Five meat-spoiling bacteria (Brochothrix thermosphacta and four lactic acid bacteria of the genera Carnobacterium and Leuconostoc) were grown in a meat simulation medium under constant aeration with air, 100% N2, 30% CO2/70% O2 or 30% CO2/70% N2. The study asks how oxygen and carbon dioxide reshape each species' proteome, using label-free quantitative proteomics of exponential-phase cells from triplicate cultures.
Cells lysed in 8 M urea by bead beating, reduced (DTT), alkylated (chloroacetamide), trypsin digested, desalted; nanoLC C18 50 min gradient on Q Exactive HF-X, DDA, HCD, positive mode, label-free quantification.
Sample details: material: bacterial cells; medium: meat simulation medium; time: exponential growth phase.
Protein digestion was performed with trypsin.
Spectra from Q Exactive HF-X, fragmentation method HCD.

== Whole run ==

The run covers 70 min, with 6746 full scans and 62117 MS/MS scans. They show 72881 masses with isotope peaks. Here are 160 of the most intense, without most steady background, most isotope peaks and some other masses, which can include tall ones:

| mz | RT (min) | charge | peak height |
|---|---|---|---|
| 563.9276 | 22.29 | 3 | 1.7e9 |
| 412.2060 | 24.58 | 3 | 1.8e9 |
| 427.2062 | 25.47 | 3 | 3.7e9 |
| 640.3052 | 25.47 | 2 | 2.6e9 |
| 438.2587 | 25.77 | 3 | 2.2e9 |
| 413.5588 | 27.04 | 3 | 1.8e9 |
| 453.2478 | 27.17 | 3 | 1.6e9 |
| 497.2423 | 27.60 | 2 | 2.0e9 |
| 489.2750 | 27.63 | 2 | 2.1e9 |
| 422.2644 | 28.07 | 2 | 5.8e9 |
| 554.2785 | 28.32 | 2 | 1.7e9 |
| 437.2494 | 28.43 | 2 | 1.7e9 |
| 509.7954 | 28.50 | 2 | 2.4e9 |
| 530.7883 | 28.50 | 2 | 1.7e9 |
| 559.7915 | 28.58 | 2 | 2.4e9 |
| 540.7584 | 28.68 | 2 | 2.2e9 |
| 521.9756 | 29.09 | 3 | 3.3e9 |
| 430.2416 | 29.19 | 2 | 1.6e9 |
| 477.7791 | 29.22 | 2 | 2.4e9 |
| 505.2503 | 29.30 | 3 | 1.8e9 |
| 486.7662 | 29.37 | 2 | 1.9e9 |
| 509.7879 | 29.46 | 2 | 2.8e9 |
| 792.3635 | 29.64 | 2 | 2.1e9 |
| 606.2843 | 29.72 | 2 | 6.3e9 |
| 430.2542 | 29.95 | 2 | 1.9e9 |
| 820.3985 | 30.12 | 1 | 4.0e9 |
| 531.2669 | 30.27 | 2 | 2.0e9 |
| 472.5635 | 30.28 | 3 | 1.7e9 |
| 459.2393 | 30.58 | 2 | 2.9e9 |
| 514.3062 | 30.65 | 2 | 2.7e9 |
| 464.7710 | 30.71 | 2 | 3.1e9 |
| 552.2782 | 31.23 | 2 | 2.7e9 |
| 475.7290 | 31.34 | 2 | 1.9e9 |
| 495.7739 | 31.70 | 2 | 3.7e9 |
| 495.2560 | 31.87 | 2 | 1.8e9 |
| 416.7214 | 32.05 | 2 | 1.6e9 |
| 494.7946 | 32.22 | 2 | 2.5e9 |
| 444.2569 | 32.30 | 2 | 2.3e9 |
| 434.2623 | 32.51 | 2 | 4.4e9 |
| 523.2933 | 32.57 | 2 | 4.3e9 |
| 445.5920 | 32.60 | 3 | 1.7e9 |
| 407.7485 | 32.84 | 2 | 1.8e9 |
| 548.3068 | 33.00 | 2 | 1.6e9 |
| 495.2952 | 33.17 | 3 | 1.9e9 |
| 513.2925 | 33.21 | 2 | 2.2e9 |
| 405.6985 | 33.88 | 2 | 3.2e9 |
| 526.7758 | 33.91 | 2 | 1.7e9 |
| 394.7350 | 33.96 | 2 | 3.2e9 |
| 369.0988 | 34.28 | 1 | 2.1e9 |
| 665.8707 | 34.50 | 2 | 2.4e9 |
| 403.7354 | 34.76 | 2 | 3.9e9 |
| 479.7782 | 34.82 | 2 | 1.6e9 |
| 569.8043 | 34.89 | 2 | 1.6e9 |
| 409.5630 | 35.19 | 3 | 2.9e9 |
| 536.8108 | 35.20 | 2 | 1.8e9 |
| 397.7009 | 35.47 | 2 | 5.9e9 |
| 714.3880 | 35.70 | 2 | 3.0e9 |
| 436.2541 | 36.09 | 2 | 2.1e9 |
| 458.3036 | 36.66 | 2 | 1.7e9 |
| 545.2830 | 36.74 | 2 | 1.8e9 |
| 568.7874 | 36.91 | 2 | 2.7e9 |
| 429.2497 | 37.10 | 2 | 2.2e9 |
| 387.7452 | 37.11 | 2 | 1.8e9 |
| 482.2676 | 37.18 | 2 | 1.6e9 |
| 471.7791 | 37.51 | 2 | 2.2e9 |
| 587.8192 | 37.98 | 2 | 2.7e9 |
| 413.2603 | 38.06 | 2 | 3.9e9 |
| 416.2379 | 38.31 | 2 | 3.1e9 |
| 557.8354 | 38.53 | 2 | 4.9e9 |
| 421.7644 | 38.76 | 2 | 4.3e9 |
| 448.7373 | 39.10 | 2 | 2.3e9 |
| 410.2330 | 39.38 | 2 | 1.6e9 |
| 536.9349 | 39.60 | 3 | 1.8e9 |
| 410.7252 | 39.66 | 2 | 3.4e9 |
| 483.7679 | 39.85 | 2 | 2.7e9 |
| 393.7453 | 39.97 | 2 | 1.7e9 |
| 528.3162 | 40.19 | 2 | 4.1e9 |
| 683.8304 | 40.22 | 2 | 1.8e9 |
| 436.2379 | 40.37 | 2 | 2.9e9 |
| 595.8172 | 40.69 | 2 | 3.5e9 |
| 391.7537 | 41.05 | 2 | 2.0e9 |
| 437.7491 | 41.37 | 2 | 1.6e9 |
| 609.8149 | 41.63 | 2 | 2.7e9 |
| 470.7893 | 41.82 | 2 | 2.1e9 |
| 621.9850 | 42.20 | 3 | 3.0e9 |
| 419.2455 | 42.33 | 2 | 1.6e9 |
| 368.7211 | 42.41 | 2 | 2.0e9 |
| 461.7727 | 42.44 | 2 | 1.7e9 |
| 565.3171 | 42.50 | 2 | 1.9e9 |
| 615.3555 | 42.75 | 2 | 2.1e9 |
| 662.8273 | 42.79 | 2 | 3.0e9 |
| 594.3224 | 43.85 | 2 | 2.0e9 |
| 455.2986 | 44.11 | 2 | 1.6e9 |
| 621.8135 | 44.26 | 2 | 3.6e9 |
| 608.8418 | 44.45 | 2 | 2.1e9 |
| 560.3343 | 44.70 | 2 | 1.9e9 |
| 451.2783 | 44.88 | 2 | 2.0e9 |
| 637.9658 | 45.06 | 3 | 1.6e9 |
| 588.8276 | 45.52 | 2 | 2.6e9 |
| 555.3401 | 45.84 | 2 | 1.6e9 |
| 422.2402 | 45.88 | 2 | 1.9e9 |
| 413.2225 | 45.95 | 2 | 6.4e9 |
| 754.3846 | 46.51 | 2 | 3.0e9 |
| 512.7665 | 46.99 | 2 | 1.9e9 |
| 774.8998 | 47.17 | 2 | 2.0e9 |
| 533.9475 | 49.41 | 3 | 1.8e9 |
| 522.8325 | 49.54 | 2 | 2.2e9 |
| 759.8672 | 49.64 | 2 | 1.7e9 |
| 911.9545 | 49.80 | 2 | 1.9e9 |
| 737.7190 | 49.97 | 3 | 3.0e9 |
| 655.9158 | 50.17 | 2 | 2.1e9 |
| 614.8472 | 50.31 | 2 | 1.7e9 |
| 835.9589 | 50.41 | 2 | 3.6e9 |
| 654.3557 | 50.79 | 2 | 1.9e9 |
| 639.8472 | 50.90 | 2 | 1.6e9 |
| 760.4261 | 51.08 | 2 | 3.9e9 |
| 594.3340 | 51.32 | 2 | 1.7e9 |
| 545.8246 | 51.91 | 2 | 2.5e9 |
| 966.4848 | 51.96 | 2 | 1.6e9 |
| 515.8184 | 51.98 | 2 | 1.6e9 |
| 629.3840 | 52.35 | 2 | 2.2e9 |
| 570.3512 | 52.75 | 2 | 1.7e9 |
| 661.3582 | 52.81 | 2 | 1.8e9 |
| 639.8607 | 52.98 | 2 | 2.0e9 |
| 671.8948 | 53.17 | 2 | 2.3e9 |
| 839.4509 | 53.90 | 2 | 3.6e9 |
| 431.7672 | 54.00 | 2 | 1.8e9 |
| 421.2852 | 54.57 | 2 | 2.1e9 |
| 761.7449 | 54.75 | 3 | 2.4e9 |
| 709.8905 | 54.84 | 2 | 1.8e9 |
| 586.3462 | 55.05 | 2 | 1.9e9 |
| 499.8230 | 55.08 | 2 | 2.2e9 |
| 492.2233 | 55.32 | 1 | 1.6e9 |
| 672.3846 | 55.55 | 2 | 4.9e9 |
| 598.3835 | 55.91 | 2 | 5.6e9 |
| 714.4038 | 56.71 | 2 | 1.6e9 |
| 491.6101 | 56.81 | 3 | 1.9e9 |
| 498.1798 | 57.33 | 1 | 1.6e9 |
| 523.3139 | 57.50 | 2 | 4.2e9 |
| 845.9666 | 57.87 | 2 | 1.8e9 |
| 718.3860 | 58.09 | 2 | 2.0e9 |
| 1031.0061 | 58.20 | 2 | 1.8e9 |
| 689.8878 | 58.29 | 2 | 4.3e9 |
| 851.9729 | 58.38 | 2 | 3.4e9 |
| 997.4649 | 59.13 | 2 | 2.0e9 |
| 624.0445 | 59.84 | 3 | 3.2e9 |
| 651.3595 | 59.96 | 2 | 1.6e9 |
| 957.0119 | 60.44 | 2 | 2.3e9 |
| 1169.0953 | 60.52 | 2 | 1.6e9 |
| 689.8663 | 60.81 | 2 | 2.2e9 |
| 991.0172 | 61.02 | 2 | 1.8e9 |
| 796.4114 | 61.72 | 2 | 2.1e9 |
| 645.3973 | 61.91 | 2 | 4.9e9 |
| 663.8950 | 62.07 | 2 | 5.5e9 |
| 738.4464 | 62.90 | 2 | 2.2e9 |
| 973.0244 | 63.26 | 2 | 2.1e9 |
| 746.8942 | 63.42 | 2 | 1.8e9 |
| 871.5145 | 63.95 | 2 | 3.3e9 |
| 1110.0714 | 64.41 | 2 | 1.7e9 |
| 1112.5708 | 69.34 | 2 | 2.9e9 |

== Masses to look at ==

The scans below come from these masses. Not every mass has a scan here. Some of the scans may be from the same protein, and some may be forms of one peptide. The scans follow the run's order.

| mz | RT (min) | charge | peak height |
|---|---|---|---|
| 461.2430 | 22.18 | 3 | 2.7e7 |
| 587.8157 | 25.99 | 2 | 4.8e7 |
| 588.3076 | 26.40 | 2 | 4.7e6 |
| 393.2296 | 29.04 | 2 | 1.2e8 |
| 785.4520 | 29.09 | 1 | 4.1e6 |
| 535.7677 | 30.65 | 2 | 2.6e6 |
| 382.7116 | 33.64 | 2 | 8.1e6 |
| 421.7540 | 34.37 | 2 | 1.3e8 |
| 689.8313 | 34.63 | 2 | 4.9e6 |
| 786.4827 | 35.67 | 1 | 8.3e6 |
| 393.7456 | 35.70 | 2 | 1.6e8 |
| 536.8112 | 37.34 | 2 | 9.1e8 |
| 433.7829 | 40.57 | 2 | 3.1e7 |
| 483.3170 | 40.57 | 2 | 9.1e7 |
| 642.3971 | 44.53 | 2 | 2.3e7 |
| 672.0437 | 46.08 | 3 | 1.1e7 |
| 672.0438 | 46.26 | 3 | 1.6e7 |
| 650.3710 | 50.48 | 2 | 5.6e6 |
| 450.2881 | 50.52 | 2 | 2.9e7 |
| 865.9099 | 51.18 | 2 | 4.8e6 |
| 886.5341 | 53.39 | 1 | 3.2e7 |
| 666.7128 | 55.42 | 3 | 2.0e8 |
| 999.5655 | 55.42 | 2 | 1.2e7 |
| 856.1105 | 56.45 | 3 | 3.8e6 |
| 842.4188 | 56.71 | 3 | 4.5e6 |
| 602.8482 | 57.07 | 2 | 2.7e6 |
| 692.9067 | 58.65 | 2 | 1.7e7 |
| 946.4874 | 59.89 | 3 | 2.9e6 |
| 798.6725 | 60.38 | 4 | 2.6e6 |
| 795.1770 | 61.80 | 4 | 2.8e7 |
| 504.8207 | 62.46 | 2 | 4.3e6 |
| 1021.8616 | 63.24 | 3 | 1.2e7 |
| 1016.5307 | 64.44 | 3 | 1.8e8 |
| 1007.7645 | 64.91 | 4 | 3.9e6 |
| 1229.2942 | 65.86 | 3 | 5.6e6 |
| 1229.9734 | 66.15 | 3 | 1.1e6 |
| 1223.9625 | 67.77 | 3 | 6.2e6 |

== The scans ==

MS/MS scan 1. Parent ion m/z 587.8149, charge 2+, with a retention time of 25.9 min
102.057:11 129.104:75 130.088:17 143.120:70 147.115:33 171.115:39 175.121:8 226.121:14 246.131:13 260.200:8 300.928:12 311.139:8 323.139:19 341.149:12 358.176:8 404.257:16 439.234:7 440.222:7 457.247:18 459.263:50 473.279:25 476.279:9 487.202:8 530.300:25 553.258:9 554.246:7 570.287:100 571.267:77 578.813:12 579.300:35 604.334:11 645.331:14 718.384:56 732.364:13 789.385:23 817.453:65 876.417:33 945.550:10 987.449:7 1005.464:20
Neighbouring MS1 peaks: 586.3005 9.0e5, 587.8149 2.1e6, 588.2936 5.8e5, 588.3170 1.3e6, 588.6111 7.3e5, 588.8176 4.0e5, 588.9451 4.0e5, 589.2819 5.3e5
Assigned peaks: {"imm(E)": 102.057, "y1-H2O": 129.104, "y1-NH3": 130.088, "y1": 147.115, "y2": 260.200, "b3-NH3": 341.149, "b3": 358.176, "y4": 404.257, "b4-H2O": 439.234, "b4-NH3": 440.222, "b4": 457.247, "y9++": 473.279, "y10++": 530.300, "parent-H2O++": 578.813, "parent-NH3++": 579.300, "y6": 604.334, "y7": 718.384, "y8": 817.453, "y9": 945.550}
Sequences that fit:
1) DNKVNAESGLK | confident
Source protein: Phosphoenolpyruvate-protein phosphotransferase (ptsP, A0A5F0N0H4)

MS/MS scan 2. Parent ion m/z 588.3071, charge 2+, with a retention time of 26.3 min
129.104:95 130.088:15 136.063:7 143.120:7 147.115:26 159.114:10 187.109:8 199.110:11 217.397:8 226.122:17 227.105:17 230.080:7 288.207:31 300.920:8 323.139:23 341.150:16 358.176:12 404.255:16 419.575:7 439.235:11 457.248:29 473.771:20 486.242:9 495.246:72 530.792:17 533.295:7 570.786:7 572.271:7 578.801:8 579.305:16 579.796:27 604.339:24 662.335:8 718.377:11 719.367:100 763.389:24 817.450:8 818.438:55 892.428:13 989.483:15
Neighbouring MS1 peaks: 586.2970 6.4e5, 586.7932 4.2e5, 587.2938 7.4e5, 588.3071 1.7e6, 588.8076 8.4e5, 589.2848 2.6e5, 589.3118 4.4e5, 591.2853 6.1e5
Relative to scan 1, this peptide measures about 0.98 Da heavier. Shared peaks include that scan's b3, b4, y1, y4 and y6. Shifted by that mass, divided by the ion's charge: that scan's y7 to 719.367, y8 to 818.438, y9++ to 473.771, y10++ to 530.792.
Assigned peaks: {"y1-H2O": 129.104, "y1-NH3": 130.088, "y1": 147.115, "b2": 230.080, "b3-NH3": 341.150, "b3": 358.176, "y4": 404.255, "b4-H2O": 439.235, "b4": 457.248, "y9++": 473.771, "y10++": 530.792, "y5": 533.295, "b5": 572.271, "parent-H2O++": 579.305, "parent-NH3++": 579.796, "y6": 604.339, "y7": 719.367, "y8": 818.438}
Sequences that fit:
1) DNKVN[Deamidated]AESGLK | confident
Source protein: Phosphoenolpyruvate-protein phosphotransferase (ptsP, A0A5F0N0H4)

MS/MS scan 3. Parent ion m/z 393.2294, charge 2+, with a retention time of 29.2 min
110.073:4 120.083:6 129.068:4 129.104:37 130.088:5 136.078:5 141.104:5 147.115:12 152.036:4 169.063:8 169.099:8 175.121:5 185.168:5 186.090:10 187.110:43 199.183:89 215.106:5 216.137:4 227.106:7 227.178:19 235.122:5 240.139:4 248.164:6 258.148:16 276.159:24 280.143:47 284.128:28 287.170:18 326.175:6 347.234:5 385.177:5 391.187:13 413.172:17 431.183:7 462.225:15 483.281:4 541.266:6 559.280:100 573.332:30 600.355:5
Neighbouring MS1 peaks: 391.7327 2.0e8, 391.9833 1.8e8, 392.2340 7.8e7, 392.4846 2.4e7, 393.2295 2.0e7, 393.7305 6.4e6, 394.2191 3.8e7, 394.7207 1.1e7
Assigned peaks: {"y1-H2O": 129.104, "y1-NH3": 130.088, "int(PA-CO)": 141.104, "y1": 147.115, "int(PA)": 169.099, "a2": 199.183, "b2": 227.178, "y2-H2O": 258.148, "y2": 276.159, "y5++": 280.143, "int(PAD)": 284.128, "y3": 391.187, "int(PADE)": 413.172, "y4": 462.225, "y5-H2O": 541.266, "y5": 559.280}
Sequences that fit:
1) LLPADEK | confident
Source protein: Catalase (CKN69_04550, A0A7Z8G4P5)

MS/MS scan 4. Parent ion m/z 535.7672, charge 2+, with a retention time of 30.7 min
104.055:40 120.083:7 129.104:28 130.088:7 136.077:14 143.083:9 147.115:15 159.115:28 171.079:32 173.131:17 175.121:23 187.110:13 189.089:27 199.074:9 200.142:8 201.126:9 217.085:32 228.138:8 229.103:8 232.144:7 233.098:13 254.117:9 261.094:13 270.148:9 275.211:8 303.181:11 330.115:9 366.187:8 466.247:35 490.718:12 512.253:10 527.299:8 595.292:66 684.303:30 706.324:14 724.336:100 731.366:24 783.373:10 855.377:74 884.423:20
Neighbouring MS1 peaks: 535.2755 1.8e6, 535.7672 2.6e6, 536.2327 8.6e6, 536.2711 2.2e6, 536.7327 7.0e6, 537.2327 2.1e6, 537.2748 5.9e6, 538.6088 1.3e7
Assigned peaks: {"imm(Y)": 136.077, "a2": 159.115, "y1": 175.121, "b2": 187.110, "b3-H2O": 270.148, "y4": 512.253, "y6": 684.303, "y7": 783.373, "y8": 884.423}
Sequences that fit:
1) SVTVGDSSYR | confident
Source protein: histidine kinase (CKN69_11440, A0A7Z8CXM2)

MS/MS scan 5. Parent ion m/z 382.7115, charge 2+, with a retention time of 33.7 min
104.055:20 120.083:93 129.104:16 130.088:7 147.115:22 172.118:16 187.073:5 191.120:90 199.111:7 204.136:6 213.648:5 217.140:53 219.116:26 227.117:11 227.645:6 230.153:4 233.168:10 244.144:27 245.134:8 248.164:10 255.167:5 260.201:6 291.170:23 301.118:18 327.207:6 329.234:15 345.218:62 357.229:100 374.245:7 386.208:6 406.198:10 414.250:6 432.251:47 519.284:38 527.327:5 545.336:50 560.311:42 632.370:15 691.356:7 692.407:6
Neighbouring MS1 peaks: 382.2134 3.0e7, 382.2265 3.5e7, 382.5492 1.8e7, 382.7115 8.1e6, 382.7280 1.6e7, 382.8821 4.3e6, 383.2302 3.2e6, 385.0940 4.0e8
Assigned peaks: no ion series assigned
Sequences that fit: not identified

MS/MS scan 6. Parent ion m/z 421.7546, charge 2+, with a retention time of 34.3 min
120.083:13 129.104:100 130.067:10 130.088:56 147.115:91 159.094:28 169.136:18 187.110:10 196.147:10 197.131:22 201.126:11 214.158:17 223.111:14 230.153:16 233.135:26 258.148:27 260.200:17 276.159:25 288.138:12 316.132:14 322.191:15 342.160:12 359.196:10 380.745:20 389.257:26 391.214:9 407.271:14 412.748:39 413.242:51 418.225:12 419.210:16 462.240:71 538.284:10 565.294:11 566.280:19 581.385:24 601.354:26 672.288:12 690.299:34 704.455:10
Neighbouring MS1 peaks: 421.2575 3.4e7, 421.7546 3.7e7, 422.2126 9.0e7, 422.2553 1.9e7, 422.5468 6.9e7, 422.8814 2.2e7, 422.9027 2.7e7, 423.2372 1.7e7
Assigned peaks: {"imm(F)": 120.083, "y1-H2O": 129.104, "y1-NH3": 130.088, "y1": 147.115, "a2": 214.158, "y2": 260.200, "y3-H2O": 389.257, "y3": 407.271, "parent-H2O++": 412.748, "parent-NH3++": 413.242, "b4-H2O": 418.225, "b4-NH3": 419.210, "b5-H2O": 565.294, "b5-NH3": 566.280, "y5": 601.354}
Sequences that fit:
1) QIGHFLK | probable
Source protein: Catalase (CKN69_04550, A0A7Z8G4P5)

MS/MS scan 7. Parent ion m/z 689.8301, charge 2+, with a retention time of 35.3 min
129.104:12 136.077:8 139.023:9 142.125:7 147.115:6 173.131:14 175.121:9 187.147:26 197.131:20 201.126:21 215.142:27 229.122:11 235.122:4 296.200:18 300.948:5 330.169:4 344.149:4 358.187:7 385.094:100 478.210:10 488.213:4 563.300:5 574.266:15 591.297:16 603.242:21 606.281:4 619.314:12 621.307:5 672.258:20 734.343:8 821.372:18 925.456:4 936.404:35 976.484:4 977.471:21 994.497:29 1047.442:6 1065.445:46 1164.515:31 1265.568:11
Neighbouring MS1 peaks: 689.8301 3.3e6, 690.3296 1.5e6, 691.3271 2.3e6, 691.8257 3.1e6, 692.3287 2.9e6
Assigned peaks: {"int(TV-CO)": 173.131, "y1": 175.121, "a2": 187.147, "b2-H2O": 197.131, "int(TV)": 201.126, "b2": 215.142, "int(VE)": 229.122, "b3-H2O": 296.200, "int(TVE)": 330.169, "int(VED)": 344.149, "y5": 619.314, "y6": 734.343, "y7": 821.372, "y8": 936.404, "y9-H2O": 1047.442, "y9": 1065.445, "y10": 1164.515, "y11": 1265.568}
Sequences that fit:
1) ITVEDSDSEVER | confident
Source protein: Phosphoenolpyruvate-protein phosphotransferase (ptsP, A0A5F0N0H4)

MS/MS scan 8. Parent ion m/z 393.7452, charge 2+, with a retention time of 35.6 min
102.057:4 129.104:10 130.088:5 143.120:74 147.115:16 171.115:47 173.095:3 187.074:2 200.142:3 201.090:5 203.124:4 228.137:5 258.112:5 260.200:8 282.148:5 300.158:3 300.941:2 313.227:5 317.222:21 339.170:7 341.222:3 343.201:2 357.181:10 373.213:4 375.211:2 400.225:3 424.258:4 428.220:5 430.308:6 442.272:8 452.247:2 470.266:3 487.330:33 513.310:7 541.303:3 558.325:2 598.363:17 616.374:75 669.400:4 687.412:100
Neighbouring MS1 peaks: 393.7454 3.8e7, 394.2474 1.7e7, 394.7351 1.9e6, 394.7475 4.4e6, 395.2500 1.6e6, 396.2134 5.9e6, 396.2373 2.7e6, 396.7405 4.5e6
Assigned peaks: {"imm(E)": 102.057, "y1-H2O": 129.104, "y1-NH3": 130.088, "a2": 143.120, "y1": 147.115, "b2": 171.115, "int(AE-CO)": 173.095, "int(EG)": 187.074, "int(AE)": 201.090, "int(GLG)": 228.137, "int(AEG)": 258.112, "y2": 260.200, "b3-H2O": 282.148, "b3": 300.158, "y3": 317.222, "b4-H2O": 339.170, "int(GLGI)": 341.222, "b4": 357.181, "y4": 430.308, "a5": 442.272, "b5": 470.266, "y5": 487.330, "y6-H2O": 598.363, "y6": 616.374, "y7-H2O": 669.400, "y7": 687.412}
Sequences that fit:
1) VAEGLGIK | confident
Source protein: Catalase (CKN69_04550, A0A7Z8G4P5)

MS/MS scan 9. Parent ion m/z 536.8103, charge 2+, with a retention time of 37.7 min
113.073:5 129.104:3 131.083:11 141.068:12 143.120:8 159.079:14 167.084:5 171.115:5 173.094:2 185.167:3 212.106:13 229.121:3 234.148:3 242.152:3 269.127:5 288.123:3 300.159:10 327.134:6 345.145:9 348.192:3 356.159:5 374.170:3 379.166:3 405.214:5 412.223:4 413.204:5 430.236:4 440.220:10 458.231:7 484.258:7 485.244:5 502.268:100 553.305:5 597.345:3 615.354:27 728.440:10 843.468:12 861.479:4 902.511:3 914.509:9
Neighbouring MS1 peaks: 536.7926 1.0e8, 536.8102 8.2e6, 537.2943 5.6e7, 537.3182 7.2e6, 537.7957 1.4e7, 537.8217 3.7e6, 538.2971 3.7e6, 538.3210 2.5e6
Assigned peaks: {"a2": 143.120, "b2": 171.115, "b3": 242.152, "y10": 902.511}
Sequences that fit:
1) GIAASDGVAIAK | possible
Source protein: Phosphoenolpyruvate-protein phosphotransferase (ptsP, A0A5F0N0H4), if the peptide is right

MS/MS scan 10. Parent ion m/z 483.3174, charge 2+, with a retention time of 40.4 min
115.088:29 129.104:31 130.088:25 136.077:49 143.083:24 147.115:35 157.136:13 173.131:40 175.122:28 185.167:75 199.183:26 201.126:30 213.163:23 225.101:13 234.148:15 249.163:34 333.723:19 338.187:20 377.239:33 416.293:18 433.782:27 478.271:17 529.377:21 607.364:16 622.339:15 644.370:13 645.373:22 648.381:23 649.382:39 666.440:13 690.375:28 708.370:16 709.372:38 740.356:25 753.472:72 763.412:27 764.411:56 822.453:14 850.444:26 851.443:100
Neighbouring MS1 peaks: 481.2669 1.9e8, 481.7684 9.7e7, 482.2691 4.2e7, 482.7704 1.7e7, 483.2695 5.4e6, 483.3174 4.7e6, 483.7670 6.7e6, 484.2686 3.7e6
Assigned peaks: {"y1-H2O": 129.104, "y1-NH3": 130.088, "y1": 147.115, "a2": 185.167, "b2": 213.163, "y6++": 333.723, "int(LSH)": 338.187, "y7++": 377.239, "y4": 416.293, "y8++": 433.782, "y5": 529.377, "y6": 666.440, "y7": 753.472}
Sequences that fit:
1) VLSHLLGVK | confident
Source protein: Phosphoenolpyruvate-protein phosphotransferase (ptsP, A0A5F0N0H4)

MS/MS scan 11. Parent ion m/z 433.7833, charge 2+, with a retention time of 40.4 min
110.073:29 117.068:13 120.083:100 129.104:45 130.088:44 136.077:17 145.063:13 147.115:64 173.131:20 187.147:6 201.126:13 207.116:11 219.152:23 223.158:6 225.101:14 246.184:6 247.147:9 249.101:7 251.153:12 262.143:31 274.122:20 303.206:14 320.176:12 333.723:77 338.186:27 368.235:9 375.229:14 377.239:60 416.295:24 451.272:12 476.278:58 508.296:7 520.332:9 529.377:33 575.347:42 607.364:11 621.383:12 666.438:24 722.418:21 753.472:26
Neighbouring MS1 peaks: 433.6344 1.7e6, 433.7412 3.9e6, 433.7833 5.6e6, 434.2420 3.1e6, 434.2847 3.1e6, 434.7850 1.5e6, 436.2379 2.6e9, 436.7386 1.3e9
Compared with scan 10, this peptide measures about 99.07 Da lighter. The two peak together, so the shorter may have broken off the longer in the ion source. Shared peaks include that scan's y1, y4, y5, y6, y6++, y7 and y7++.
Assigned peaks: {"imm(H)": 110.073, "y1-H2O": 129.104, "y1-NH3": 130.088, "y1": 147.115, "a2": 173.131, "b2": 201.126, "int(HL-CO)": 223.158, "int(SH)": 225.101, "y2": 246.184, "int(HL)": 251.153, "y3": 303.206, "b3-H2O": 320.176, "y6++": 333.723, "b3": 338.186, "y7-H2O++": 368.235, "y7++": 377.239, "y4": 416.295, "b4": 451.272, "y5": 529.377, "b6": 621.383, "y6": 666.438, "y7": 753.472}
Sequences that fit:
1) LSHLLGVK | confident
Source protein: Phosphoenolpyruvate-protein phosphotransferase (ptsP, A0A5F0N0H4)

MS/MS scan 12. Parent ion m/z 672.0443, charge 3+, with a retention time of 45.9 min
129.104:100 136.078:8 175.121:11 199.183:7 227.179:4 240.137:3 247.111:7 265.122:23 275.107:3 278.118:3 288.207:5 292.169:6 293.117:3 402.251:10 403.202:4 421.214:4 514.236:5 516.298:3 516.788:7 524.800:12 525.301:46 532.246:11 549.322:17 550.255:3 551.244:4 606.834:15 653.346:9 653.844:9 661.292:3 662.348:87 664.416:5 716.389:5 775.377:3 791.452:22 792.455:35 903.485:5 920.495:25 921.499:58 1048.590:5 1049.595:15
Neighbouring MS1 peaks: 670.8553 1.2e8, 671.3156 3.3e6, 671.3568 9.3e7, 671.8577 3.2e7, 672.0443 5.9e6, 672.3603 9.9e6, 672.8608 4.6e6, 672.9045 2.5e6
Assigned peaks: {"a2": 199.183, "b2": 227.179, "y13++": 716.389}
Sequences that fit:
1) LIENIVAAM[Oxidation]SPVKDEQIK | possible
Source protein: Catalase (CKN69_04550, A0A7Z8G4P5), if the peptide is right

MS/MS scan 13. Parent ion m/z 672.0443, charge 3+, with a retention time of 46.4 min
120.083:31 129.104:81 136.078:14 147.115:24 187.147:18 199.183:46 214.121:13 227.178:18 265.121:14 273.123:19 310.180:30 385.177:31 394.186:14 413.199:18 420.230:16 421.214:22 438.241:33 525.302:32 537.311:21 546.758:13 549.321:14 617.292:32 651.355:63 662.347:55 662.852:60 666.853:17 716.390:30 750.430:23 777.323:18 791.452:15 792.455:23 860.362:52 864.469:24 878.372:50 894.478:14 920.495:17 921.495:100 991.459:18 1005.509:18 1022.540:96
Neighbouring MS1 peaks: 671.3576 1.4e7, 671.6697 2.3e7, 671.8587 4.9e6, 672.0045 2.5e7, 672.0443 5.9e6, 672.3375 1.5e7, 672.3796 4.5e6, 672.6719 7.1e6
Assigned peaks: {"y1-H2O": 129.104, "y1": 147.115, "a2": 199.183, "b2": 227.178, "y12++": 666.853, "y13++": 716.390, "y16++": 894.478}
Sequences that fit:
1) LIENIVAAM[Oxidation]SPVKDEQIK | possible
Source protein: Catalase (CKN69_04550, A0A7Z8G4P5), if the peptide is right
Probable co-eluting peptide: EYKEELFNLR (2+, m/z 670.86): b3 421.214, y4 549.321, y6 791.452, y7 920.495

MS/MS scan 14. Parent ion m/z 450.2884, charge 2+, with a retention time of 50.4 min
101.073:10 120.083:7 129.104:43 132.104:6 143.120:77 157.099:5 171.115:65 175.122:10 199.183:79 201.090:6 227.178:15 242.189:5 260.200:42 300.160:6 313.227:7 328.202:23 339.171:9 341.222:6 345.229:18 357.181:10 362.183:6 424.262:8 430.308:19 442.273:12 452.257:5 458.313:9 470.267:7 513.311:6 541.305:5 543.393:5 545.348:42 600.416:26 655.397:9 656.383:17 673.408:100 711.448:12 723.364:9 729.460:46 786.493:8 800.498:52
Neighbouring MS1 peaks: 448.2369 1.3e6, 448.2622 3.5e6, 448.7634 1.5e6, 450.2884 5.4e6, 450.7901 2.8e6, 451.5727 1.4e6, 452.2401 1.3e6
Against scan 8, the neutral mass is about 113.09 Da heavier. The peaks in common include that scan's b2, b3, b4 and b5. Shifted by that mass: scan 8's y1 to 260.200 (y2 here), y3 to 430.308 (y4 here), y4 to 543.393 (y5 here), y5 to 600.416 (y6 here), y6 to 729.460 (y7 here).
Assigned peaks: {"y1": 132.104, "a2": 143.120, "b2": 171.115, "int(AE)": 201.090, "y2-H2O": 242.189, "y2": 260.200, "b3": 300.160, "b4-H2O": 339.171, "int(GLGI)": 341.222, "b4": 357.181, "y4": 430.308, "a5": 442.273, "b5-H2O": 452.257, "b5": 470.267, "y5": 543.393, "y6": 600.416, "y7-H2O": 711.448, "y7": 729.460, "y8": 800.498}
Sequences that fit:
1) VAEGLGIKI | confident
Source protein: Catalase (CKN69_04550, A0A7Z8G4P5)

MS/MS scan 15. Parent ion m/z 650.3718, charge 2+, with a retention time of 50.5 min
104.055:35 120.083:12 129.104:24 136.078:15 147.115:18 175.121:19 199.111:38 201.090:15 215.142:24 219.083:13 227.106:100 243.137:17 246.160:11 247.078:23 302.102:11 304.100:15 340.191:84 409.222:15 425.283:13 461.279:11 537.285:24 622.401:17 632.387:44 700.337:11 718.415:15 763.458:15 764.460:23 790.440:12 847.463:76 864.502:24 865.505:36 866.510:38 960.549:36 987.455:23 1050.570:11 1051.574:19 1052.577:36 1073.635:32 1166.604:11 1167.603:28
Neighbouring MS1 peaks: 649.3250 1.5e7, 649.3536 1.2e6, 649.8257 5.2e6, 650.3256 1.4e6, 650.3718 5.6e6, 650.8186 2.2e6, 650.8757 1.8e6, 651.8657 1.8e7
Assigned peaks: {"y1-H2O": 129.104, "y1": 147.115, "a2": 199.111, "b2": 227.106, "b3": 340.191, "y4": 461.279, "y7": 790.440, "y8": 847.463, "y9": 960.549, "y10": 1073.635}
Sequences that fit:
1) PELIGSIESNIK | confident
Source protein: Phosphoenolpyruvate-protein phosphotransferase (ptsP, A0A5F0N0H4)

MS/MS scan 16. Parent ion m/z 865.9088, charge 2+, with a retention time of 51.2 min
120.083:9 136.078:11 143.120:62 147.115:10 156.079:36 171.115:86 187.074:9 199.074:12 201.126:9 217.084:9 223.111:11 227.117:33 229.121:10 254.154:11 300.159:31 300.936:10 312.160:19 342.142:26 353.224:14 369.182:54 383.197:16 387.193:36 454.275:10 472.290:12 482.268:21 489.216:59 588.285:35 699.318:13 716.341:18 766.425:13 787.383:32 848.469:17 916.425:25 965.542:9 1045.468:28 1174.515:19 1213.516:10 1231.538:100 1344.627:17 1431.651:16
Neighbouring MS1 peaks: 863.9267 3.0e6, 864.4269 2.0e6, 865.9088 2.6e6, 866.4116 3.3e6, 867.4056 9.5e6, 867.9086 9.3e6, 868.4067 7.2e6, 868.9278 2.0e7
Assigned peaks: {"imm(F)": 120.083, "a2": 143.120, "y1": 156.079, "b2": 171.115, "int(GE)": 187.074, "int(ES-H2O)": 199.074, "int(SL)": 201.126, "int(ES)": 217.084, "y2": 227.117, "int(VE)": 229.121, "b3": 300.159, "y3": 342.142, "b4-H2O": 369.182, "b4": 387.193, "b5-H2O": 482.268, "y4": 489.216, "y5": 588.285, "y6-NH3": 699.318, "y6": 716.341, "y7": 787.383, "y8": 916.425, "y9": 1045.468, "y10": 1174.515, "y11-H2O": 1213.516, "y11": 1231.538, "y12": 1344.627, "y13": 1431.651}
Sequences that fit:
1) AVESLGEEEAQVFDAH | confident
Source protein: Phosphoenolpyruvate-protein phosphotransferase (ptsP, A0A5F0N0H4)

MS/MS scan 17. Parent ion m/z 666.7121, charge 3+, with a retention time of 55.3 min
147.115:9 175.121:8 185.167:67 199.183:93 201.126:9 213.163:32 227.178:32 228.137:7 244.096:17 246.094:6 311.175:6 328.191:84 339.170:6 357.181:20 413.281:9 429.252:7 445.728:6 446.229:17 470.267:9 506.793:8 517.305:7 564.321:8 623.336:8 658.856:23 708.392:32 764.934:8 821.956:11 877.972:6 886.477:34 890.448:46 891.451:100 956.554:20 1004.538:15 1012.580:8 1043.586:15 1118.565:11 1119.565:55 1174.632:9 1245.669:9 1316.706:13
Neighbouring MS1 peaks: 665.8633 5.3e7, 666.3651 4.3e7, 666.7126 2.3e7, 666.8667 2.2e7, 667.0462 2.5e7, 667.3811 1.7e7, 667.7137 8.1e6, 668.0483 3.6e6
Assigned peaks: {"y1": 147.115, "a2": 199.183, "b2": 227.178, "int(IEN-H2O)": 339.170, "int(IEN)": 357.181, "b4": 470.267, "y4": 517.305, "y11++": 623.336, "y12++": 658.856, "y13++": 708.392, "y14++": 764.934, "y15++": 821.956, "y16-NH3++": 877.972, "y16++": 886.477, "y8": 956.554, "y9": 1043.586, "y10": 1174.632, "y11": 1245.669, "y12": 1316.706}
Sequences that fit:
1) LIENIVAAMSPVKDEQIK | confident
Source protein: Catalase (CKN69_04550, A0A7Z8G4P5)
Probable co-eluting peptide: LVDLPNDFLER (2+, m/z 665.86): y1 175.121, b2 213.163, b3 328.191, y4 564.321, y7 890.448, y9 1118.565

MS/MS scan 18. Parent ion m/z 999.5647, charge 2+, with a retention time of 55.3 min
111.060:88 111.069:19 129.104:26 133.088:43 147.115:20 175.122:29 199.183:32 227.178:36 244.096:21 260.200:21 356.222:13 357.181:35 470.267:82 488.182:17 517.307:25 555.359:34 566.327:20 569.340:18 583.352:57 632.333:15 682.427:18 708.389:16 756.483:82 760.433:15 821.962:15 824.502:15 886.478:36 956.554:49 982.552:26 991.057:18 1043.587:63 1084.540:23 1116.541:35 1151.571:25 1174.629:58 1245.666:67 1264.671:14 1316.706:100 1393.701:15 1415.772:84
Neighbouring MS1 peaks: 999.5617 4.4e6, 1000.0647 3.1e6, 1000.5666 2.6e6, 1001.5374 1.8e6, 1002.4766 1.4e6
Same neutral mass as scan 17, in a different charge state and at about the same time. Recurring here: that scan's y8, y9, y10, y11, y12, y13++, y15++ and y16++.
Assigned peaks: {"y1-H2O": 129.104, "y1": 147.115, "a2": 199.183, "b2": 227.178, "int(EN)": 244.096, "y2": 260.200, "b3": 356.222, "int(IEN)": 357.181, "b4": 470.267, "y4": 517.307, "a5": 555.359, "b5-NH3": 566.327, "b5": 583.352, "y5": 632.333, "b6": 682.427, "y13++": 708.389, "y6": 760.433, "y15++": 821.962, "b8": 824.502, "y16++": 886.478, "y8": 956.554, "parent-NH3++": 991.057, "y9": 1043.587, "y10": 1174.629, "y11": 1245.666, "y12": 1316.706, "y13": 1415.772}
Sequences that fit:
1) LIENIVAAMSPVKDEQIK | confident
Source protein: Catalase (CKN69_04550, A0A7Z8G4P5)

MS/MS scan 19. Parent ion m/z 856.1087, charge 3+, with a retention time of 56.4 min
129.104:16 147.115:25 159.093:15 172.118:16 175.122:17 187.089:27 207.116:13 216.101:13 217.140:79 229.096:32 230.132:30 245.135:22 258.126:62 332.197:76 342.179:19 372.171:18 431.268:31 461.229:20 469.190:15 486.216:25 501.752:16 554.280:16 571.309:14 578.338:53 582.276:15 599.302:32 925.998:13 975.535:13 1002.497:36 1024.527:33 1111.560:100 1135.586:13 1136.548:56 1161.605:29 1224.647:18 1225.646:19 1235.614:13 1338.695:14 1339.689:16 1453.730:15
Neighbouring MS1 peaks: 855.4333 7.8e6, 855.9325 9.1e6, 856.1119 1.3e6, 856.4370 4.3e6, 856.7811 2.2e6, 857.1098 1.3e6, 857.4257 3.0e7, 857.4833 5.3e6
Assigned peaks: {"y1": 175.122, "a2": 217.140, "b2": 245.135, "y9++": 501.752, "y17++": 925.998, "y18++": 975.535, "y9": 1002.497, "y21++": 1161.605}
Sequences that fit:
1) MINEEVIVVAHDLTPSDTAQLDR | possible
Source protein: Phosphoenolpyruvate-protein phosphotransferase (ptsP, A0A5F0N0H4), if the peptide is right

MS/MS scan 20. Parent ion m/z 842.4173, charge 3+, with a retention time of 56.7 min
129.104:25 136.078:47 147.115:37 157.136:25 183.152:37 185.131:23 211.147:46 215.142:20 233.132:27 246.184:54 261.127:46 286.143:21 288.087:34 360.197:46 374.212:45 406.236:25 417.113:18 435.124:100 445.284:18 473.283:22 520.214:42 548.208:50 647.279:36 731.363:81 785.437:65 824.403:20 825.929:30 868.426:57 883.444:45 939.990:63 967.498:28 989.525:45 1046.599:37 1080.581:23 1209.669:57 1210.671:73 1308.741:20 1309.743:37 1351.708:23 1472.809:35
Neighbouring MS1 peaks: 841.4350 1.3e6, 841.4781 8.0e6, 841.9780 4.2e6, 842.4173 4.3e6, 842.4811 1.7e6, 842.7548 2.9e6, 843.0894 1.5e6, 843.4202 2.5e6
Assigned peaks: {"y1-H2O": 129.104, "y1": 147.115, "y2": 246.184, "int(IDG)": 286.143, "b3": 288.087, "int(M[Oxidation]IV)": 360.197, "b4-H2O": 417.113, "b4": 435.124, "int(M[Oxidation]IVI)": 473.283, "a5": 520.214, "b5": 548.208, "b6": 647.279, "y7": 731.363, "y16++": 825.929, "y8": 868.426, "y17++": 883.444, "y18++": 939.990, "y9": 967.498, "y19++": 989.525, "y10": 1080.581, "y13": 1351.708}
Sequences that fit:
1) DGDM[Oxidation]IVIDGLEGDVLVHPADSDVK | confident
Source protein: Phosphoenolpyruvate-protein phosphotransferase (ptsP, A0A5F0N0H4)

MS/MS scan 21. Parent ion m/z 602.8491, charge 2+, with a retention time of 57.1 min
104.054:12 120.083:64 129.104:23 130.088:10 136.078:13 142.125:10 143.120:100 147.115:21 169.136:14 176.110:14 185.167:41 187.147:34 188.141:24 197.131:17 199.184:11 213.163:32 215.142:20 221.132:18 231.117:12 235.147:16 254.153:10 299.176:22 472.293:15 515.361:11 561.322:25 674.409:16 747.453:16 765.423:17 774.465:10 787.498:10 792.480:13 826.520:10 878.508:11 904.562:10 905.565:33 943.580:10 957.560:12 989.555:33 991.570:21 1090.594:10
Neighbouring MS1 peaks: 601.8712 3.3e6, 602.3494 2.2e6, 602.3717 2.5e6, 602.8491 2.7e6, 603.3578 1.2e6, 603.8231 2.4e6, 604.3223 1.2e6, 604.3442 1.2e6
Assigned peaks: {"a2": 187.147, "b2-H2O": 197.131, "b2": 215.142, "y4": 561.322, "y5": 674.409, "y6": 787.498, "y8": 989.555, "y9": 1090.594}
Sequences that fit:
1) LTSDLLWLSR at M+1 | confident
Source protein: histidine kinase (CKN69_11440, A0A7Z8CXM2)

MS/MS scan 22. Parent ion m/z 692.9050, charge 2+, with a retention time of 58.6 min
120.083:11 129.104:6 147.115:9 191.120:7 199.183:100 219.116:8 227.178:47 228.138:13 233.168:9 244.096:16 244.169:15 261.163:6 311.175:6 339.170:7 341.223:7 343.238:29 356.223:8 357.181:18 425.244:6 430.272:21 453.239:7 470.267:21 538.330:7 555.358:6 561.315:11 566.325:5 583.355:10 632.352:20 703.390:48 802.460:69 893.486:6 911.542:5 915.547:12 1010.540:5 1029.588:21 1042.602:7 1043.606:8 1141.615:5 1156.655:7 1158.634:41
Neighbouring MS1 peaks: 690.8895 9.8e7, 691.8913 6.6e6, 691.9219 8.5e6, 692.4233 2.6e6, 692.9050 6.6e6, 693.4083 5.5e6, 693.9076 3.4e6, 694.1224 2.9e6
Relative to scan 17, the neutral mass is about 613.32 Da lighter. Recurring here: scan 17's b2, b4 and y1. Moved by the same mass: that scan's y8 to 343.238 (y3 here), y9 to 430.272 (y4 here), y10 to 561.315 (y5 here), y11 to 632.352 (y6 here), y12 to 703.390 (y7 here).
Assigned peaks: {"y1-H2O": 129.104, "y1": 147.115, "a2": 199.183, "b2": 227.178, "int(NI)": 228.138, "int(EN)": 244.096, "int(IEN-H2O)": 339.170, "y3": 343.238, "b3": 356.223, "int(IEN)": 357.181, "y4": 430.272, "b4-NH3": 453.239, "b4": 470.267, "a5": 555.358, "y5": 561.315, "b5-NH3": 566.325, "b5": 583.355, "y6": 632.352, "y7": 703.390, "y8": 802.460, "y9": 915.547, "y10": 1029.588, "y11-NH3": 1141.615, "y11": 1158.634}
Sequences that fit:
1) LIENIVAAMSPVK | confident
Source protein: Catalase (CKN69_04550, A0A7Z8G4P5)

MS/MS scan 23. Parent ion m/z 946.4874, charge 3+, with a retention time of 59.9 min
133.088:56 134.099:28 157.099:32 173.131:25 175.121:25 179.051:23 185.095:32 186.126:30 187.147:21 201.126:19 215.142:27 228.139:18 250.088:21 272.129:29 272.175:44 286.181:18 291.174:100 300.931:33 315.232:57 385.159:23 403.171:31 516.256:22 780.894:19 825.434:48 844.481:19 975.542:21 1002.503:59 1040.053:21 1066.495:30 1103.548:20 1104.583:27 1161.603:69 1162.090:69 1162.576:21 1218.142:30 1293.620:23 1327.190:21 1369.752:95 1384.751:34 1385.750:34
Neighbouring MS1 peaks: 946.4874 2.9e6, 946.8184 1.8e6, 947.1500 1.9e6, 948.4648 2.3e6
Assigned peaks: {"a2": 157.099, "y1": 175.121, "b2": 185.095, "b3": 272.129, "b4-H2O": 385.159, "b4": 403.171, "b5": 516.256, "y18++": 975.542, "y9": 1002.503, "y19++": 1040.053, "y10": 1103.548, "y20++": 1104.583, "y21++": 1161.603, "y22++": 1218.142, "y24++": 1327.190}
Sequences that fit:
1) SPSMINEEVIVVAHDLTPSDTAQLDR | probable
Source protein: Phosphoenolpyruvate-protein phosphotransferase (ptsP, A0A5F0N0H4)

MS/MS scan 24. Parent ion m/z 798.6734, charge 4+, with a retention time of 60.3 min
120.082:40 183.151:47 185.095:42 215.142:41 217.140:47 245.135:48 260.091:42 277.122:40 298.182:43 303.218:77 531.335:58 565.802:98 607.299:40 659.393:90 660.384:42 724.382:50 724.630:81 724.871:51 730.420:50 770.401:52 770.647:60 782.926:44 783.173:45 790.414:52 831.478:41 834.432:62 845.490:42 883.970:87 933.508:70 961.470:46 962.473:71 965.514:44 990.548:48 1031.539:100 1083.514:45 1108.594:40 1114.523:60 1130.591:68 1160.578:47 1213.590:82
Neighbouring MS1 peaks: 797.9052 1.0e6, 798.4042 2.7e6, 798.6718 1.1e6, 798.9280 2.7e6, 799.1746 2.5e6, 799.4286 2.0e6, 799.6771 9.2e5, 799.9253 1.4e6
Assigned peaks: {"a2": 183.151, "int(PS)": 185.095, "int(LT)": 215.142, "b3": 298.182, "y2": 303.218, "y4": 531.335, "y10++": 565.802, "y5": 659.393, "b7-H2O": 724.382, "y6": 730.420, "y28++++": 770.401, "y28++++ 13C": 770.647, "y14-NH3++": 790.414, "y7": 831.478, "y15++": 834.432, "y16++": 883.970, "y17++": 933.508, "y26+++": 965.514, "b19++": 1031.539, "b10": 1114.523, "y10": 1130.591, "b11": 1213.590}
Sequences that fit:
1) LPSPSM[Oxidation]INEEVIVVAHDLTPSDTAQLDRK | probable
Source protein: Phosphoenolpyruvate-protein phosphotransferase (ptsP, A0A5F0N0H4)

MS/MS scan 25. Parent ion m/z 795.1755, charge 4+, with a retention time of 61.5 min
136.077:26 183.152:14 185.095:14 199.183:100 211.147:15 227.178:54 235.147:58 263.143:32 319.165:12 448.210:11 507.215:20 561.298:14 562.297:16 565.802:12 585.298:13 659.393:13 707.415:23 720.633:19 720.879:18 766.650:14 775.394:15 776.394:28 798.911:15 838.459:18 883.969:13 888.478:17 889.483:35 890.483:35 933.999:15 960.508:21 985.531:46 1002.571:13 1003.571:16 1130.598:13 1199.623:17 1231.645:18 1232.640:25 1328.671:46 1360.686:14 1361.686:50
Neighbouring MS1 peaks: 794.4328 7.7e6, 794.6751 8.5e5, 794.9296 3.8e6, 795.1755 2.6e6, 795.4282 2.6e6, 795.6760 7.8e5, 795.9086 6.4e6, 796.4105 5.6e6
Assigned peaks: {"a2": 183.152, "b2": 211.147, "y10++": 565.802, "y5": 659.393, "y14++": 798.911, "y16++": 883.969, "y10": 1130.598, "y11": 1231.645, "y11 13C": 1232.640}
Sequences that fit:
1) LPSPSMINEEVIVVAHDLTPSDTAQLDRK at M+2 | possible
Source protein: Phosphoenolpyruvate-protein phosphotransferase (ptsP, A0A5F0N0H4), if the peptide is right

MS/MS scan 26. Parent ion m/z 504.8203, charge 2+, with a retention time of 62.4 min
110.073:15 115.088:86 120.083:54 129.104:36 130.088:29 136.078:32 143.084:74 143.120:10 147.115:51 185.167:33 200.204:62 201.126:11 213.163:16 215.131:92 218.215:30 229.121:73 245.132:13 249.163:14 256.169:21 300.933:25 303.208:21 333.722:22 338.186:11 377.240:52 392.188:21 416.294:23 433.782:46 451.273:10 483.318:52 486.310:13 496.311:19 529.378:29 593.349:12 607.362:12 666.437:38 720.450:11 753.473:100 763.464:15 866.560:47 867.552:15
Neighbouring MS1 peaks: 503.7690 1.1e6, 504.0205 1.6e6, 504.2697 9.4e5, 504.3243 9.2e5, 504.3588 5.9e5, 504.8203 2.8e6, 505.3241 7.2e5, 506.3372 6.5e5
Against scan 10, this peptide measures about 43.01 Da heavier. Shared peaks include scan 10's y1, y4, y5, y6, y6++, y7, y7++ and y8++. Shifted by that mass: scan 10's b2 to 256.169.
Assigned peaks: {"imm(H)": 110.073, "a1": 115.088, "y1-H2O": 129.104, "y1-NH3": 130.088, "b1": 143.084, "y1": 147.115, "int(LS)": 201.126, "b2": 256.169, "y3": 303.208, "y6++": 333.722, "int(LSH)": 338.186, "y7++": 377.240, "y4": 416.294, "y8++": 433.782, "int(LSHL)": 451.273, "parent-NH3++": 496.311, "y5": 529.378, "b5": 593.349, "y6": 666.437, "y7": 753.473, "b7": 763.464, "y8": 866.560}
Sequences that fit:
1) [Carbamyl]-VLSHLLGVK | probable
Source protein: Phosphoenolpyruvate-protein phosphotransferase (ptsP, A0A5F0N0H4)

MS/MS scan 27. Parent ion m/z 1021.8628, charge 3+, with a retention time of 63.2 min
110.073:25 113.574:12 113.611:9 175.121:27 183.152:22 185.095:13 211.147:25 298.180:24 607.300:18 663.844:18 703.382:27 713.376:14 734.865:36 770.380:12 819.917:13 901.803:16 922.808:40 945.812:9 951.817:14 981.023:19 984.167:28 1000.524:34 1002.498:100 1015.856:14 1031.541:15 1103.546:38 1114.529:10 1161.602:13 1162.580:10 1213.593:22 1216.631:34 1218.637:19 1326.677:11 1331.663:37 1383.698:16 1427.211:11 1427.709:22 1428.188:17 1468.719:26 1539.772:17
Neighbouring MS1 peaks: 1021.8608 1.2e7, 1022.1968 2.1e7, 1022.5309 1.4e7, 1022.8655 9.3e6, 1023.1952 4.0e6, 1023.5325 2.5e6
Against scan 24, the neutral mass is about 128.10 Da lighter. The peaks in common include that scan's b3, b10, b11 and b19++. Moved by the same mass, divided by the ion's charge: scan 24's y2 to 175.121 (y1 here), y7 to 703.382 (y6 here), y10 to 1002.498 (y9 here), y15++ to 770.380 (y14++ here), y16++ to 819.917 (y15++ here).
Assigned peaks: {"imm(H)": 110.073, "y1": 175.121, "a2": 183.152, "int(PS)": 185.095, "b2": 211.147, "b3": 298.180, "y6": 703.382, "y13++": 734.865, "y14++": 770.380, "y15++": 819.917, "y25+++": 922.808, "y26+++": 951.817, "b18++": 981.023, "y27+++": 984.167, "parent-CH4SO+++": 1000.524, "y9": 1002.498, "parent-H2O+++": 1015.856, "b19++": 1031.541, "y10": 1103.546, "b10": 1114.529, "y21++": 1161.602, "b11": 1213.593, "y11": 1216.631, "b12": 1326.677, "y12": 1331.663, "y25++": 1383.698, "y26++": 1427.211, "y26++ 13C": 1427.709, "y13": 1468.719, "y14": 1539.772}
Sequences that fit:
1) LPSPSM[Oxidation]INEEVIVVAHDLTPSDTAQLDR | confident
Source protein: Phosphoenolpyruvate-protein phosphotransferase (ptsP, A0A5F0N0H4)

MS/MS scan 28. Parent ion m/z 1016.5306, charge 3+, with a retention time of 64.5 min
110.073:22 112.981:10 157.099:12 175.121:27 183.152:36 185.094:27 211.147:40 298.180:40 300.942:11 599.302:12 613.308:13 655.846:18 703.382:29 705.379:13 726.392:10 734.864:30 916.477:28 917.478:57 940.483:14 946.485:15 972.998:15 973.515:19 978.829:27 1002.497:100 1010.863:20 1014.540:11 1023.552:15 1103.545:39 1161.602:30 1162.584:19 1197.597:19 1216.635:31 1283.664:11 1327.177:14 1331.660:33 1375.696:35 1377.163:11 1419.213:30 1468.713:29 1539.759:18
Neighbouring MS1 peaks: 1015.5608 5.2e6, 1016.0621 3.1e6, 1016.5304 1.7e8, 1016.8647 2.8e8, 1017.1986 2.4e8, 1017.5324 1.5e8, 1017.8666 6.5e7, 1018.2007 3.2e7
Against scan 27, the neutral mass is about 16.00 Da lighter. Shared peaks include that scan's y9, y10, y11, y12, y13, y13++, y14 and y21++. Moved by the same mass, divided by the ion's charge: scan 27's b11 to 1197.597, b19++ to 1023.552, y25++ to 1375.696, y26++ to 1419.213, y26+++ to 946.485.
Assigned peaks: {"imm(H)": 110.073, "int(PS-CO)": 157.099, "y1": 175.121, "a2": 183.152, "int(PS)": 185.094, "b2": 211.147, "b3": 298.180, "b6": 613.308, "y6": 703.382, "b7": 726.392, "y13++": 734.864, "b17++": 916.477, "y17-NH3++": 917.478, "y26+++": 946.485, "y27+++": 978.829, "y9": 1002.497, "b19-H2O++": 1014.540, "b19++": 1023.552, "y10": 1103.545, "y21++": 1161.602, "b11": 1197.597, "y11": 1216.635, "y23++": 1283.664, "y24++": 1327.177, "y12": 1331.660, "y25++": 1375.696, "y26++": 1419.213, "y13": 1468.713, "y14": 1539.759}
Sequences that fit:
1) LPSPSMINEEVIVVAHDLTPSDTAQLDR | confident
Source protein: Phosphoenolpyruvate-protein phosphotransferase (ptsP, A0A5F0N0H4)

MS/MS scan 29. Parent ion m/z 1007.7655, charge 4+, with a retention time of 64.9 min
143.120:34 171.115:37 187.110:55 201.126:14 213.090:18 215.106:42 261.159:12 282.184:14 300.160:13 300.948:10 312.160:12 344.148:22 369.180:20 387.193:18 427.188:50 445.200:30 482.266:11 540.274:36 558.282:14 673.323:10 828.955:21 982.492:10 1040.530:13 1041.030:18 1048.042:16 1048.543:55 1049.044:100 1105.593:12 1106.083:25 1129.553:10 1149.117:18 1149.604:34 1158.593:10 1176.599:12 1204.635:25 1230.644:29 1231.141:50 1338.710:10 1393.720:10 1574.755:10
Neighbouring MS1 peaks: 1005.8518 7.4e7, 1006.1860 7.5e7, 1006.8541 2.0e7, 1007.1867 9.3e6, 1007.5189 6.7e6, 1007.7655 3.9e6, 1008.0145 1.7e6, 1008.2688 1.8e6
Assigned peaks: {"a2": 143.120, "b2": 171.115, "y2": 261.159, "b3": 300.160, "b4-H2O": 369.180, "b4": 387.193, "b5-H2O": 482.266, "y15++": 828.955, "y21-H2O++": 1149.117, "y21-NH3++": 1149.604, "y32+++": 1176.599, "y11": 1204.635}
Sequences that fit:
1) AVESLGEEEAQVFDAHLMVLSDPELIGSIESNIKDNK at M+1 | possible
Source protein: Phosphoenolpyruvate-protein phosphotransferase (ptsP, A0A5F0N0H4), if the peptide is right

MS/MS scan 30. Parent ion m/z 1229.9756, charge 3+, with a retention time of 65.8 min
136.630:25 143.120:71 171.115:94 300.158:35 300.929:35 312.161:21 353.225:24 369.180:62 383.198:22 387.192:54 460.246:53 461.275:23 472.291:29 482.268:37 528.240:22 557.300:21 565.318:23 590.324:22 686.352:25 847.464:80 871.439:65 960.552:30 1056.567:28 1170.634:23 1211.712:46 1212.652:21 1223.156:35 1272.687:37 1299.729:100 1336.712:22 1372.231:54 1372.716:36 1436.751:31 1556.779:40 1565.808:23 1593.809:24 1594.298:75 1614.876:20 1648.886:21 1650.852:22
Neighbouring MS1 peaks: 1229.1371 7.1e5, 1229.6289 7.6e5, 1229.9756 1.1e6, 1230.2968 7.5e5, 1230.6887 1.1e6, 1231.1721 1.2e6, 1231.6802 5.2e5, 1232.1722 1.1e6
Assigned peaks: {"a2": 143.120, "b2": 171.115, "b3": 300.158, "b4-H2O": 369.180, "b4": 387.192, "y4": 461.275, "b5-H2O": 482.268, "b6": 557.300, "y5": 590.324, "b7": 686.352, "y8": 847.464, "y9": 960.552, "y12": 1299.729, "y24++": 1336.712, "y25++": 1372.231, "y26++": 1436.751, "y28-H2O++": 1556.779, "y29++": 1594.298, "y15": 1614.876, "y30++": 1650.852}
Sequences that fit:
1) AVESLGEEEAQ[Deamidated]VFDAHLM[Oxidation]VLSDPELIGSIESNIK at M+1 | possible
2) AVESLGEEEAQVFDAHLM[Oxidation]VLSDPELIGSIESNIK at M+2 | unlikely
The extra dalton could be deamidation or an isotope peak.
Source protein: Phosphoenolpyruvate-protein phosphotransferase (ptsP, A0A5F0N0H4)

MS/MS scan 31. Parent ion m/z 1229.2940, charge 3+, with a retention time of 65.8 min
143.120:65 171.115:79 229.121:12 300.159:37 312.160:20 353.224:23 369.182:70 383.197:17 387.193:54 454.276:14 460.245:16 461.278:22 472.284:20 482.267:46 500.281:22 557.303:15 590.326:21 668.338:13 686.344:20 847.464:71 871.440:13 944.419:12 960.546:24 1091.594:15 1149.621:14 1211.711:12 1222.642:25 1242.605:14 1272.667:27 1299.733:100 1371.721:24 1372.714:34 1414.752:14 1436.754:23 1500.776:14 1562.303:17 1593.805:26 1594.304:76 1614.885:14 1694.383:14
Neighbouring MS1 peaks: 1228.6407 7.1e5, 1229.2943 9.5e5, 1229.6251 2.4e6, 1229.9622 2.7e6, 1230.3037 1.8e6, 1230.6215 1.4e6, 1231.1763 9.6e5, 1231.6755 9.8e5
Against scan 16, this peptide measures about 1955.06 Da heavier. Shared peaks include scan 16's b2, b3 and b4.
Assigned peaks: {"a2": 143.120, "b2": 171.115, "int(VE)": 229.121, "b3": 300.159, "b4-H2O": 369.182, "b4": 387.193, "y4": 461.278, "a5": 472.284, "b5-H2O": 482.267, "b5": 500.281, "b6": 557.303, "y5": 590.326, "b7-H2O": 668.338, "b7": 686.344, "y8": 847.464, "b9": 944.419, "y9": 960.546, "y20++": 1091.594, "y22++": 1222.642, "b12": 1242.605, "y12": 1299.733, "y25++": 1371.721, "y13": 1414.752, "y27++": 1500.776, "y29++": 1593.805, "y29++ 13C": 1594.304, "y15": 1614.885}
Sequences that fit:
1) AVESLGEEEAQVFDAHLM[Oxidation]VLSDPELIGSIESNIK | probable
Source protein: Phosphoenolpyruvate-protein phosphotransferase (ptsP, A0A5F0N0H4)

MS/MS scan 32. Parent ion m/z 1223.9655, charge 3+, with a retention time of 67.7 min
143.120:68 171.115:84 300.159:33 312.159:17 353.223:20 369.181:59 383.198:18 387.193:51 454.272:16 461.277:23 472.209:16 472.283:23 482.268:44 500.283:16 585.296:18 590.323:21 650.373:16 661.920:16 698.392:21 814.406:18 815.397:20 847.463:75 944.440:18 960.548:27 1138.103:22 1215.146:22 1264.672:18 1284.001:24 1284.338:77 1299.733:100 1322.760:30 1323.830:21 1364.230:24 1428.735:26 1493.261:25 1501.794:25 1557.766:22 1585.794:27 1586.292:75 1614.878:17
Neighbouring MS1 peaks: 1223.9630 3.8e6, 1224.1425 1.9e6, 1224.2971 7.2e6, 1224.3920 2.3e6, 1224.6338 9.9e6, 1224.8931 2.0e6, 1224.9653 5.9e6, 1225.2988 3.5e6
Compared with scan 31, this peptide measures about 15.99 Da lighter. Shared peaks include that scan's b5, b9, y4, y5, y8, y9, y12 and y15. Moved by the same mass, divided by the ion's charge: that scan's y29++ to 1585.794.
Assigned peaks: {"a2": 143.120, "b2": 171.115, "b3": 300.159, "b4-H2O": 369.181, "b4": 387.193, "y4": 461.277, "a5": 472.283, "b5-H2O": 482.268, "b5": 500.283, "y5": 590.323, "y12++": 650.373, "b8": 815.397, "y8": 847.463, "b9": 944.440, "y9": 960.548, "y12": 1299.733, "y14": 1501.794, "y29++": 1585.794, "y29++ 13C": 1586.292, "y15": 1614.878}
Sequences that fit:
1) AVESLGEEEAQVFDAHLMVLSDPELIGSIESNIK | probable
Source protein: Phosphoenolpyruvate-protein phosphotransferase (ptsP, A0A5F0N0H4)

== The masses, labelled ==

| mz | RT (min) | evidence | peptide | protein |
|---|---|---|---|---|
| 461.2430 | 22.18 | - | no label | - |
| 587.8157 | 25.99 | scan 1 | DNKVNAESGLK | ptsP |
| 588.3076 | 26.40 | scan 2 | DNKVN[Deamidated]AESGLK | ptsP |
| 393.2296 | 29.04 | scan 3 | LLPADEK | Catalase (A0A7Z8G4P5) |
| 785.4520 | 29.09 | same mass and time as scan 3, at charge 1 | LLPADEK | Catalase (A0A7Z8G4P5) |
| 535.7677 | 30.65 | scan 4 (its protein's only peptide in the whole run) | SVTVGDSSYR | histidine kinase (A0A7Z8CXM2) (rests on one peptide) |
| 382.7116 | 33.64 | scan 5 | no label | - |
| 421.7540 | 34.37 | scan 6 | QIGHFLK | Catalase (A0A7Z8G4P5) |
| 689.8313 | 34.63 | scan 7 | ITVEDSDSEVER | ptsP |
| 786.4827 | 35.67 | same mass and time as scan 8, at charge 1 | VAEGLGIK | Catalase (A0A7Z8G4P5) |
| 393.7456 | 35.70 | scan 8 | VAEGLGIK | Catalase (A0A7Z8G4P5) |
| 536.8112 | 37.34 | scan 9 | GIAASDGVAIAK (uncertain) | ptsP, if the peptide is right |
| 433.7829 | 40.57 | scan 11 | LSHLLGVK | ptsP |
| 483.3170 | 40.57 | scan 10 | VLSHLLGVK | ptsP |
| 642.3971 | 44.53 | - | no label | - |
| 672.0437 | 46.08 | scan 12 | LIENIVAAM[Oxidation]SPVKDEQIK (uncertain) | Catalase (A0A7Z8G4P5), if the peptide is right |
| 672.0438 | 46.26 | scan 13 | LIENIVAAM[Oxidation]SPVKDEQIK (uncertain) | Catalase (A0A7Z8G4P5), if the peptide is right |
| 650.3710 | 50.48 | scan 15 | PELIGSIESNIK | ptsP |
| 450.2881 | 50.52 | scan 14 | VAEGLGIKI | Catalase (A0A7Z8G4P5) |
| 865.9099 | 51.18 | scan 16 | AVESLGEEEAQVFDAH | ptsP |
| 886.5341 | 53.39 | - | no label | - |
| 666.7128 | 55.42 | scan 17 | LIENIVAAMSPVKDEQIK | Catalase (A0A7Z8G4P5) |
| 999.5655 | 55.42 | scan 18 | LIENIVAAMSPVKDEQIK | Catalase (A0A7Z8G4P5) |
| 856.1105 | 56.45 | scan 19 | MINEEVIVVAHDLTPSDTAQLDR (uncertain) | ptsP, if the peptide is right |
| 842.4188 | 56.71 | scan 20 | DGDM[Oxidation]IVIDGLEGDVLVHPADSDVK | ptsP |
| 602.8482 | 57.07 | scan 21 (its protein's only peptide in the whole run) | LTSDLLWLSR at M+1 | histidine kinase (A0A7Z8CXM2) (rests on one peptide) |
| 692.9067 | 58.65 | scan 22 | LIENIVAAMSPVK | Catalase (A0A7Z8G4P5) |
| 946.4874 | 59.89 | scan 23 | SPSMINEEVIVVAHDLTPSDTAQLDR | ptsP |
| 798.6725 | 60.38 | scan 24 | LPSPSM[Oxidation]INEEVIVVAHDLTPSDTAQLDRK | ptsP |
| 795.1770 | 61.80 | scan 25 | LPSPSMINEEVIVVAHDLTPSDTAQLDRK at M+2 (uncertain) | ptsP, if the peptide is right |
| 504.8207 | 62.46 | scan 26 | [Carbamyl]-VLSHLLGVK | ptsP |
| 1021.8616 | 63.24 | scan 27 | LPSPSM[Oxidation]INEEVIVVAHDLTPSDTAQLDR | ptsP |
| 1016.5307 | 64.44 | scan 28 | LPSPSMINEEVIVVAHDLTPSDTAQLDR | ptsP |
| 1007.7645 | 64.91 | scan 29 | AVESLGEEEAQVFDAHLMVLSDPELIGSIESNIKDNK at M+1 (uncertain) | ptsP, if the peptide is right |
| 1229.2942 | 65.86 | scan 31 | AVESLGEEEAQVFDAHLM[Oxidation]VLSDPELIGSIESNIK | ptsP |
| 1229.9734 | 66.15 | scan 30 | AVESLGEEEAQ[Deamidated]VFDAHLM[Oxidation]VLSDPELIGSIESNIK at M+1 (uncertain) | ptsP |
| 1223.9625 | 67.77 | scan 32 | AVESLGEEEAQVFDAHLMVLSDPELIGSIESNIK | ptsP |

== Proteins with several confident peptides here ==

- Scans 1, 2, 7, 10, 11, 15, 16, 20, 23, 24, 26, 27, 28, 30, 31 and 32: 11 peptides of Phosphoenolpyruvate-protein phosphotransferase (ptsP, A0A5F0N0H4). These scans cover residues 32-43, 62-106, 139-176 and 216-239 of its 573 residues. Scans 9, 19, 25 and 29 may belong here too.
- Scans 3, 6, 8, 14, 17, 18 and 22: 6 peptides of Catalase (CKN69_04550, A0A7Z8G4P5). These scans cover residues 433-439, 442-459, 462-468 and 477-485 of its 485 residues. Scans 12 and 13 may belong here too.
- Scans 4 and 21: 2 peptides of histidine kinase (CKN69_11440, A0A7Z8CXM2). These scans cover residues 127-136 and 259-268 of its 428 residues.